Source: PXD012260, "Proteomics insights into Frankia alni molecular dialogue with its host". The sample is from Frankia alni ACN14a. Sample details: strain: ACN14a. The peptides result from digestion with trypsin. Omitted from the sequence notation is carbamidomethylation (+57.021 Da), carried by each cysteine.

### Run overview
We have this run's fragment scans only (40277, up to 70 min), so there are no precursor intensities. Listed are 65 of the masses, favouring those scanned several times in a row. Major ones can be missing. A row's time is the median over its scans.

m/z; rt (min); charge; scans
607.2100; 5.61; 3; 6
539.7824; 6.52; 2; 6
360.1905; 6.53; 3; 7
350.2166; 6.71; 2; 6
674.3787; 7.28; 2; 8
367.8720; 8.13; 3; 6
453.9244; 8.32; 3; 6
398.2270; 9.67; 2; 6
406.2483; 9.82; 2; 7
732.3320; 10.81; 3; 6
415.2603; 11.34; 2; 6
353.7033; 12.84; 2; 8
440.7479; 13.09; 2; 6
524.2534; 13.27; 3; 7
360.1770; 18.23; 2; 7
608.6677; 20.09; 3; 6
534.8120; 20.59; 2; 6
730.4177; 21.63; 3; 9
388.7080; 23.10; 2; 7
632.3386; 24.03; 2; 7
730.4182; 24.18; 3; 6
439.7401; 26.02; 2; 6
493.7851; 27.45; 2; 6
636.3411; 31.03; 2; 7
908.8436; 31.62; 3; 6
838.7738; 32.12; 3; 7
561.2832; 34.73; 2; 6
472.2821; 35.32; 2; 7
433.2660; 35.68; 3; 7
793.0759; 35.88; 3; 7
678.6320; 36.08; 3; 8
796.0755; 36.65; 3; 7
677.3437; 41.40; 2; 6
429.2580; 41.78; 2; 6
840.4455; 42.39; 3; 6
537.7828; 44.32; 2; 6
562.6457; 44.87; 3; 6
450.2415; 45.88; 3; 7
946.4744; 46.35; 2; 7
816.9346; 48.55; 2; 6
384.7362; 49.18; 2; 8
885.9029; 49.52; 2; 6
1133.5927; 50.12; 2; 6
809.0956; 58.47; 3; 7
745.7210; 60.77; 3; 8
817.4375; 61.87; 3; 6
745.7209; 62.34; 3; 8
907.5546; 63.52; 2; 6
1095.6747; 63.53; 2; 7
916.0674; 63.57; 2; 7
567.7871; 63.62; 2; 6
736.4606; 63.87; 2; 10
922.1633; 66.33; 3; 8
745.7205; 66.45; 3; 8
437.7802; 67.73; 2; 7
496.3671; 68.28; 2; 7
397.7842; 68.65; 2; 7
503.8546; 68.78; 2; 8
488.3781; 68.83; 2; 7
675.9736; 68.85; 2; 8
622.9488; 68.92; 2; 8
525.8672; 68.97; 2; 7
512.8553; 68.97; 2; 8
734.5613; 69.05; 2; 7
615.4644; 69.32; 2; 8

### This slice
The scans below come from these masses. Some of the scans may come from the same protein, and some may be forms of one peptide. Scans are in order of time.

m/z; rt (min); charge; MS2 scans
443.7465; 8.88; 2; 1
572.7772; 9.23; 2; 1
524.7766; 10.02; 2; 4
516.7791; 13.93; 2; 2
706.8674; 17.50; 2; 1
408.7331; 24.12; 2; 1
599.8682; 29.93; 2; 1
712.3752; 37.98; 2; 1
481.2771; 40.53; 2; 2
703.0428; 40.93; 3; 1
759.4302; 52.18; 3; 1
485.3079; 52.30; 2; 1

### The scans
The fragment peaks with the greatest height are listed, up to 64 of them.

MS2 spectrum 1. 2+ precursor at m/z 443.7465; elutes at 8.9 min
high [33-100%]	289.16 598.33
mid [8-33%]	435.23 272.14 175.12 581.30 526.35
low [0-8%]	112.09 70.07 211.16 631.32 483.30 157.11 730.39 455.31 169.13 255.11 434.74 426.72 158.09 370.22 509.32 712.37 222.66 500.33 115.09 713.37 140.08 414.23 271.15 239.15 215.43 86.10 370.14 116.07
Ion assignments: 175.12 y1 +R, 289.16 y2 +N, 631.32 y6, 730.39 y7 +V, 370.22 b4, 483.30 b5 +I, 598.33 b6 +D, 712.37 b7 +N, 157.11 y1-H2O, 158.09 y1-NH3, 271.15 y2-H2O, 272.14 y2-NH3, 239.15 b2-NH3, 581.30 b6-NH3, 455.31 a5, 434.74 precursor-H2O^2+, 435.23 precursor-NH3^2+, 86.10 Imm-L/I, 112.09 Imm-R-NH3
Hits:
1) RVGGIDNR | firm
Protein: Isocitrate dehydrogenase [NADP] (icd, Q0RKL6)

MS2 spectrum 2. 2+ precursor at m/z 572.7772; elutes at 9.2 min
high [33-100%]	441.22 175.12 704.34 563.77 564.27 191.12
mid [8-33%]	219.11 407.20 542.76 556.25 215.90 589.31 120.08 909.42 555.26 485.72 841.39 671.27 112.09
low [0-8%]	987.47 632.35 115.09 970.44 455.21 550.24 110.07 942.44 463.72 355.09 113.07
Ion assignments: 175.12 y1 +R, 441.22 y3 +HE, 556.25 y4 +D, 671.27 y5 +D, 463.72 y7^2+ +VR, 219.11 b2 +AF, 589.31 b5 +VRD, 704.34 b6 +D, 841.39 b7 +H, 970.44 b8 +E, 485.72 b8^2+, 909.42 y7-NH3, 455.21 y7-NH3^2+, 191.12 a2, 563.77 precursor-H2O^2+, 564.27 precursor-NH3^2+, 110.07 Imm-H, 112.09 Imm-R-NH3, 120.08 Imm-F
Hits:
1) AFVRDDHER | firm
Protein: ABC Phosphate-transporting ATPase (FRAAL0788, Q0RSK5)

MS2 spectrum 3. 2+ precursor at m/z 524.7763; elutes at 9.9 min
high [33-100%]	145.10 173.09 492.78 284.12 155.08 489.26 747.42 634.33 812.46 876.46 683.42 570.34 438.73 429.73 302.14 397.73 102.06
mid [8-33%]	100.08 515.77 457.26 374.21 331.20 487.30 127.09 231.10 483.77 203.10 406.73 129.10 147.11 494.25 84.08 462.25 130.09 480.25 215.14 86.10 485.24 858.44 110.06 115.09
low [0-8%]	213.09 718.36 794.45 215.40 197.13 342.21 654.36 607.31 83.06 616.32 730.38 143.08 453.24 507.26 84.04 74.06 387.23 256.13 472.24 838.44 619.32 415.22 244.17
Ion assignments: 147.11 y1 +K, 331.20 y3 +PS, 487.30 y4 +R, 634.33 y5 +M(ox), 747.42 y6 +I, 374.21 y6^2+, 876.46 y7 +E, 438.73 y7^2+, 489.26 y8^2+ +T, 173.09 b2 +AT, 302.14 b3 +E, 415.22 b4 +I, 718.36 b6 +M(ox)R, 129.10 y1-H2O, 130.09 y1-NH3, 570.34 y5-CH4SO, 616.32 y5-H2O, 683.42 y6-CH4SO, 342.21 y6-CH4SO^2+, 812.46 y7-CH4SO, 406.73 y7-CH4SO^2+, 429.73 y7-H2O^2+, 457.26 y8-CH4SO^2+, 480.25 y8-H2O^2+, 155.08 b2-H2O, 284.12 b3-H2O, 654.36 b6-CH4SO, 838.44 b8-CH4SO, 145.10 a2, 387.23 a4, 492.78 precursor-CH4SO^2+, 515.77 precursor-H2O^2+, 203.10 TE-CO internal, 213.09 TE-H2O internal, 231.10 TE internal, 74.06 Imm-T, 84.04 Imm-E-H2O, 84.08 Imm-K-NH3, 86.10 Imm-L/I, 102.06 Imm-E
Hits:
1) ATEIM(ox)RPSK | firm
Protein: Isocitrate dehydrogenase [NADP] (icd, Q0RKL6)

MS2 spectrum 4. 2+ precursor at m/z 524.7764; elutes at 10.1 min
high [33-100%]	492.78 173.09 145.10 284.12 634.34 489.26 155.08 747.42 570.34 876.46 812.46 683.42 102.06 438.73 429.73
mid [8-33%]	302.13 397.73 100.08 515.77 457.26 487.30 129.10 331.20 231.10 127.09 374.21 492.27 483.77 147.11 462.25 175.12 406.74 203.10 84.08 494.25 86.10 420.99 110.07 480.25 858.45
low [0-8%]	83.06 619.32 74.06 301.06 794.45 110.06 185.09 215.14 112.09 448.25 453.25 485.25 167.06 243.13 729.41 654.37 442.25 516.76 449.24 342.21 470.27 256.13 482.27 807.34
Same precursor as scan 3 and at about the same time. The peaks in common include that scan's y3, y4, y5, y6, y6^2+, y7, y7^2+ and y8^2+.
Ion assignments: 147.11 y1 +K, 331.20 y3 +PS, 487.30 y4 +R, 634.34 y5 +M(ox), 747.42 y6 +I, 374.21 y6^2+, 876.46 y7 +E, 438.73 y7^2+, 489.26 y8^2+ +T, 173.09 b2 +AT, 302.13 b3 +E, 129.10 y1-H2O, 470.27 y4-NH3, 570.34 y5-CH4SO, 683.42 y6-CH4SO, 729.41 y6-H2O, 342.21 y6-CH4SO^2+, 812.46 y7-CH4SO, 858.45 y7-H2O, 406.74 y7-CH4SO^2+, 429.73 y7-H2O^2+, 457.26 y8-CH4SO^2+, 480.25 y8-H2O^2+, 155.08 b2-H2O, 284.12 b3-H2O, 145.10 a2, 492.78 precursor-CH4SO^2+, 515.77 precursor-H2O^2+, 185.09 PS internal, 203.10 TE-CO internal, 215.14 EI-CO internal, 231.10 TE internal, 243.13 EI internal, 74.06 Imm-T, 84.08 Imm-K-NH3, 86.10 Imm-L/I, 102.06 Imm-E, 112.09 Imm-R-NH3
Hits:
1) ATEIM(ox)RPSK | firm
Protein: Isocitrate dehydrogenase [NADP] (icd, Q0RKL6)

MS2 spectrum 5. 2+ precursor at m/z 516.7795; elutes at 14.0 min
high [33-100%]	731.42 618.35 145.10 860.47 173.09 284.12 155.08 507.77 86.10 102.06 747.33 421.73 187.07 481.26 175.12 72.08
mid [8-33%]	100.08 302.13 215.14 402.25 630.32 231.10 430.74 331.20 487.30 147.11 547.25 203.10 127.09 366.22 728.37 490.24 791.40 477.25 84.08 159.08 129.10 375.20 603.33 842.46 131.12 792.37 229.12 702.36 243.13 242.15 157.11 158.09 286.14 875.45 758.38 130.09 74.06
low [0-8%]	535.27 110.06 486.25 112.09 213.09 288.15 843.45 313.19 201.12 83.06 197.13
Compared with scan 3, this peptide measures about 15.99 Da lighter. Recurring here: that scan's b2, b3, y1, y3 and y4. Moved by the same mass, divided by the ion's charge: that scan's b6 to 702.36, y5 to 618.35, y6 to 731.42, y6^2+ to 366.22, y7 to 860.47.
Ion assignments: 147.11 y1 +K, 331.20 y3 +PS, 487.30 y4 +R, 618.35 y5 +M, 731.42 y6 +I, 366.22 y6^2+, 860.47 y7 +E, 430.74 y7^2+, 481.26 y8^2+ +T, 173.09 b2 +AT, 302.13 b3 +E, 702.36 b6 +IMR, 129.10 y1-H2O, 130.09 y1-NH3, 313.19 y3-H2O, 842.46 y7-H2O, 843.45 y7-NH3, 421.73 y7-H2O^2+, 155.08 b2-H2O, 284.12 b3-H2O, 145.10 a2, 507.77 precursor-H2O^2+, 203.10 TE-CO internal, 213.09 TE-H2O internal, 215.14 EI-CO internal, 231.10 TE internal, 243.13 EI internal, 288.15 MR internal, 74.06 Imm-T, 84.08 Imm-K-NH3, 86.10 Imm-L/I, 102.06 Imm-E, 112.09 Imm-R-NH3
Hits:
1) ATEIMRPSK | firm
Protein: Isocitrate dehydrogenase [NADP] (icd, Q0RKL6)

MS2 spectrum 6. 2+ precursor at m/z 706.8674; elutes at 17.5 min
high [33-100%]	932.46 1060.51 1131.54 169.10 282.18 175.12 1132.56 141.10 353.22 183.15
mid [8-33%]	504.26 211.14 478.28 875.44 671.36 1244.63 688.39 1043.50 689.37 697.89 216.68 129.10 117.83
Ion assignments: 175.12 y1 +R, 504.26 y5, 875.44 y9, 932.46 y10 +G, 1060.51 y11 +Q, 1131.54 y12 +A, 1244.63 y13 +I, 671.36 y14^2+ +P, 169.10 b2 +AP, 282.18 b3 +I, 353.22 b4 +A, 1043.50 y11-NH3, 141.10 a2, 183.15 PI-CO internal, 211.14 PI internal
Hits:
1) APIAQGGTNVSGGQR | firm
Protein: ABC Phosphate-transporting ATPase (FRAAL0788, Q0RSK5)

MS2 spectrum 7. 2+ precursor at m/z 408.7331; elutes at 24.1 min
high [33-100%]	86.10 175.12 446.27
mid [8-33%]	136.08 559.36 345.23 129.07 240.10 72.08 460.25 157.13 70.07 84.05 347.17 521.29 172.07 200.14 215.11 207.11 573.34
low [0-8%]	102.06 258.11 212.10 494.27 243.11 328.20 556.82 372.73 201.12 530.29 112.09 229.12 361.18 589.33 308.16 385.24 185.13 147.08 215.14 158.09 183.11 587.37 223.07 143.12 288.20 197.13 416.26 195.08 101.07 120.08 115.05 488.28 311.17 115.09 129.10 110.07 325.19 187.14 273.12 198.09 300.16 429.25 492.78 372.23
Ion assignments: 175.12 y1 +R, 288.20 y2 +L, 345.23 y3 +G, 446.27 y4 +T, 559.36 y5 +I, 258.11 b2 +EQ, 158.09 y1-NH3, 328.20 y3-NH3, 429.25 y4-NH3, 240.10 b2-H2O, 102.06 a1, 187.14 IT-CO internal, 197.13 IT-H2O internal, 215.14 IT internal, 84.05 Imm-E-H2O, 86.10 Imm-L/I, 101.07 Imm-Q, 112.09 Imm-R-NH3
Hits:
1) EQITGLR | good
Protein: ABC Phosphate-transporting ATPase (FRAAL0788, Q0RSK5)

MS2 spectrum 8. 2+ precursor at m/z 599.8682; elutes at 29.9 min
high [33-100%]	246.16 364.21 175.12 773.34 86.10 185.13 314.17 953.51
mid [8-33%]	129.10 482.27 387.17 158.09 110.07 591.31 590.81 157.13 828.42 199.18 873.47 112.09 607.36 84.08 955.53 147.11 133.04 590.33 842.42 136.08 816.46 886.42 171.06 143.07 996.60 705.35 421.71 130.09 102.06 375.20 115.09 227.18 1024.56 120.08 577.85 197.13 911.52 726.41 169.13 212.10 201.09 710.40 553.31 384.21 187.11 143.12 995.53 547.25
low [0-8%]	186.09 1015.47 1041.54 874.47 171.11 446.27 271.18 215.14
Ion assignments: 175.12 y1 +R, 446.27 y4 +TGL, 816.46 y7 +EQI, 227.18 b2 +IL, 911.52 b8, 158.09 y1-NH3, 271.18 y2-NH3, 955.53 y8-NH3, 199.18 a2, 86.10 Imm-L/I, 102.06 Imm-E, 112.09 Imm-R-NH3
Hits:
1) ILREQITGLR | firm
Protein: ABC Phosphate-transporting ATPase (FRAAL0788, Q0RSK5)

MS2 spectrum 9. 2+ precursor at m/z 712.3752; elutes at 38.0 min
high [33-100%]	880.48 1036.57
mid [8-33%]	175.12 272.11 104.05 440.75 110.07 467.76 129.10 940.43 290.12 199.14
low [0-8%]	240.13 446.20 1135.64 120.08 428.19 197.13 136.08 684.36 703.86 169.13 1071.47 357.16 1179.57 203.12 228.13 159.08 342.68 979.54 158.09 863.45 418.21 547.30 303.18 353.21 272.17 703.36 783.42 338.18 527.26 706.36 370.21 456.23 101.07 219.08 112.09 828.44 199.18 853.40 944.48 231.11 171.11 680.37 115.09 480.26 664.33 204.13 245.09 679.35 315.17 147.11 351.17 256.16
Ion assignments: 175.12 y1 +R, 480.26 y4 +FSA, 679.35 y6 +QA, 467.76 y8^2+ +RV, 228.13 b3 +GAV, 944.48 b9, 158.09 y1-NH3, 1179.57 y10-NH3, 101.07 a2, 703.36 precursor-H2O^2+, 703.86 precursor-NH3^2+, 112.09 Imm-R-NH3, 120.08 Imm-F
Hits:
1) GAVFDRVQAFSAR | good
Protein: ABC Phosphate-transporting ATPase (FRAAL0788, Q0RSK5)

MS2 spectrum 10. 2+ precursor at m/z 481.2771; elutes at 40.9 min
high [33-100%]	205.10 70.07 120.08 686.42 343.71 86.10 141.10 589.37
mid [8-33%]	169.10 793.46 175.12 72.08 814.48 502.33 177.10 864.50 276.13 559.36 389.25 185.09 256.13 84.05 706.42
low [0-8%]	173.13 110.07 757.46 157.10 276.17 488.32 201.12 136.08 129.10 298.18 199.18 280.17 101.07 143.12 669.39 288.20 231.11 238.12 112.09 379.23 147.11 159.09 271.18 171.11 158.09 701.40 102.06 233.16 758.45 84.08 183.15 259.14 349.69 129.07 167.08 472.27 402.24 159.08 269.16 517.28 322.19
Ion assignments: 175.12 y1 +R, 276.17 y2 +T, 389.25 y3 +I, 502.33 y4 +L, 589.37 y5 +S, 686.42 y6 +P, 343.71 y6^2+, 757.46 y7 +A, 379.23 y7^2+, 814.48 y8 +G, 205.10 b2 +FG, 276.13 b3 +A, 158.09 y1-NH3, 259.14 y2-NH3, 669.39 y6-NH3, 177.10 a2, 472.27 precursor-H2O^2+, 101.07 GA-CO internal, 129.07 GA internal, 141.10 AP-CO internal, 157.10 PS-CO internal, 167.08 PS-H2O internal, 169.10 AP internal, 173.13 SL-CO internal, 185.09 PS internal, 201.12 SL internal, 238.12 APS-H2O internal, 256.13 APS internal, 280.17 PSL-H2O internal, 298.18 PSL internal, 70.07 Imm-P, 86.10 Imm-L/I, 112.09 Imm-R-NH3, 120.08 Imm-F
Hits:
1) FGAPSLITR | firm
Protein: ABC Phosphate-transporting ATPase (FRAAL0788, Q0RSK5)

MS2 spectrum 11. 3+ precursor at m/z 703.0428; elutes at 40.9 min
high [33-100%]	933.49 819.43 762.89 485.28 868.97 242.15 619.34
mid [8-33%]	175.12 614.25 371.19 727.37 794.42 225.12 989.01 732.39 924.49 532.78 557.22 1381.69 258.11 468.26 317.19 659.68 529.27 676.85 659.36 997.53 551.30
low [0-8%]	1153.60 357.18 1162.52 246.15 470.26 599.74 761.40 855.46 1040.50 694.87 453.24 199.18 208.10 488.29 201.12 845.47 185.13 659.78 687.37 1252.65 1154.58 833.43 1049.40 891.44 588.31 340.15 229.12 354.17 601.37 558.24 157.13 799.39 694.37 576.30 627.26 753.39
Ion assignments: 175.12 y1 +R, 485.28 y4 +NPV, 794.42 y7 +PPD, 619.34 y11^2+, 676.85 y12^2+ +D, 727.37 y13^2+ +T, 762.89 y14^2+ +A, 819.43 y15^2+ +L, 868.97 y16^2+ +V, 933.49 y17^2+ +E, 997.53 y18^2+ +Q, 242.15 b2 +IQ, 371.19 b3 +E, 470.26 b4 +V, 468.26 y4-NH3, 924.49 y17-H2O^2+, 989.01 y18-NH3^2+, 225.12 b2-NH3, 354.17 b3-NH3, 453.24 b4-NH3, 157.13 LA-CO internal, 185.13 LA internal, 201.12 SL internal, 229.12 EV internal, 258.11 QE internal, 357.18 QEV internal
Hits:
1) IQEVLATDSSLRPPDNPVR | firm
Protein: ABC Phosphate-transporting ATPase (FRAAL0788, Q0RSK5)

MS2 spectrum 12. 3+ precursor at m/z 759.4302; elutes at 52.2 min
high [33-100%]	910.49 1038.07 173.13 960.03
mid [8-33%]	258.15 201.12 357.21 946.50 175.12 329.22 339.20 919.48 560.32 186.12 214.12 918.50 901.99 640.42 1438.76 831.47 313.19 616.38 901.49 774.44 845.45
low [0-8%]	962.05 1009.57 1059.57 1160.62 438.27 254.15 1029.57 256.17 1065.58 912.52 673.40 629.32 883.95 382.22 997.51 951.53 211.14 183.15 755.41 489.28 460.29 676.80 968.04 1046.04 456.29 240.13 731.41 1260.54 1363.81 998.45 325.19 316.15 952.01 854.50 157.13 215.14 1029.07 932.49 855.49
Ion assignments: 175.12 y1 +R, 489.28 y4 +SNL, 560.32 y5 +A, 673.40 y6 +I, 831.47 y8 +GT, 918.50 y9 +S, 1438.76 y13, 910.49 y16^2+ +PQR, 960.03 y17^2+ +V, 1009.57 y18^2+ +V, 1038.07 y19^2+ +G, 201.12 b2 +TV, 258.15 b3 +G, 357.21 b4 +V, 901.99 y16-NH3^2+, 1029.07 y19-H2O^2+, 1029.57 y19-NH3^2+, 240.13 b3-H2O, 339.20 b4-H2O, 438.27 b5-H2O, 173.13 a2, 329.22 a4, 215.14 TI internal, 256.17 VGV internal, 325.19 VPQ internal, 382.22 PQR internal
Hits:
1) TVGVVPQRPYLFSGTIASNLR picked at isotope +1 | good
Protein: ABC Phosphate-transporting ATPase (FRAAL0788, Q0RSK5)

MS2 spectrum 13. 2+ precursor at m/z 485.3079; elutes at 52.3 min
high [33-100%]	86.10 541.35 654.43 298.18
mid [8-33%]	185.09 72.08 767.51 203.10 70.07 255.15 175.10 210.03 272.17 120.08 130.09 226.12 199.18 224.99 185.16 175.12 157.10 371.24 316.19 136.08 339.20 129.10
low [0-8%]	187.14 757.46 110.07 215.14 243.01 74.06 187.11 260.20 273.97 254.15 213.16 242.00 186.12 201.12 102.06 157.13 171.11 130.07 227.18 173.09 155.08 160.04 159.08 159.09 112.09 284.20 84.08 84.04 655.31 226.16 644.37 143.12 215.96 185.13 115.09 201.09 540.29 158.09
Ion assignments: 175.12 y1 +R, 272.17 y2 +P, 371.24 y3 +V, 541.35 y5 +GL, 654.43 y6 +L, 767.51 y7 +L, 203.10 b2 +TT, 316.19 b3 +L, 158.09 y1-NH3, 255.15 y2-NH3, 185.09 b2-H2O, 298.18 b3-H2O, 74.06 a1, 143.12 LG-CO internal, 171.11 LG internal, 185.16 LV-CO internal, 187.14 TL-CO internal, 199.18 LL-CO internal, 213.16 LV internal, 215.14 TL internal, 227.18 LL internal, 284.20 LLG internal, 70.07 Imm-P, 72.08 Imm-V, 86.10 Imm-L/I, 112.09 Imm-R-NH3
Hits:
1) TTLLGLVPR | firm
Protein: ABC Phosphate-transporting ATPase (FRAAL0788, Q0RSK5)

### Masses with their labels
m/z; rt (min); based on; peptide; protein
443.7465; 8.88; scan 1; RVGGIDNR; icd
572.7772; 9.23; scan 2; AFVRDDHER; ABC Phosphate-transporting ATPase (Q0RSK5)
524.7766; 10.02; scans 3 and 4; ATEIM(ox)RPSK; icd
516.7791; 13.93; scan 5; ATEIMRPSK; icd
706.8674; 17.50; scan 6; APIAQGGTNVSGGQR; ABC Phosphate-transporting ATPase (Q0RSK5)
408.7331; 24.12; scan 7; EQITGLR; ABC Phosphate-transporting ATPase (Q0RSK5)
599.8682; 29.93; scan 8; ILREQITGLR; ABC Phosphate-transporting ATPase (Q0RSK5)
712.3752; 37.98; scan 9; GAVFDRVQAFSAR; ABC Phosphate-transporting ATPase (Q0RSK5)
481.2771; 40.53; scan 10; FGAPSLITR; ABC Phosphate-transporting ATPase (Q0RSK5)
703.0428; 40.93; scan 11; IQEVLATDSSLRPPDNPVR; ABC Phosphate-transporting ATPase (Q0RSK5)
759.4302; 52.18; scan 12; TVGVVPQRPYLFSGTIASNLR picked at isotope +1; ABC Phosphate-transporting ATPase (Q0RSK5)
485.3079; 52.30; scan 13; TTLLGLVPR; ABC Phosphate-transporting ATPase (Q0RSK5)

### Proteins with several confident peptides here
- Scans 1, 3, 4 and 5: 2 peptides of Isocitrate dehydrogenase [NADP] (icd, Q0RKL6). These scans cover residues 648-655 and 721-729 of its 739 residues.
- Scans 2, 6, 7, 8, 9, 10, 11, 12 and 13: 9 peptides of ABC Phosphate-transporting ATPase (FRAAL0788, Q0RSK5). These scans cover residues 92-104, 109-117, 196-205, 209-217, 308-326, 375-383, 410-430 and 463-477 of its 577 residues.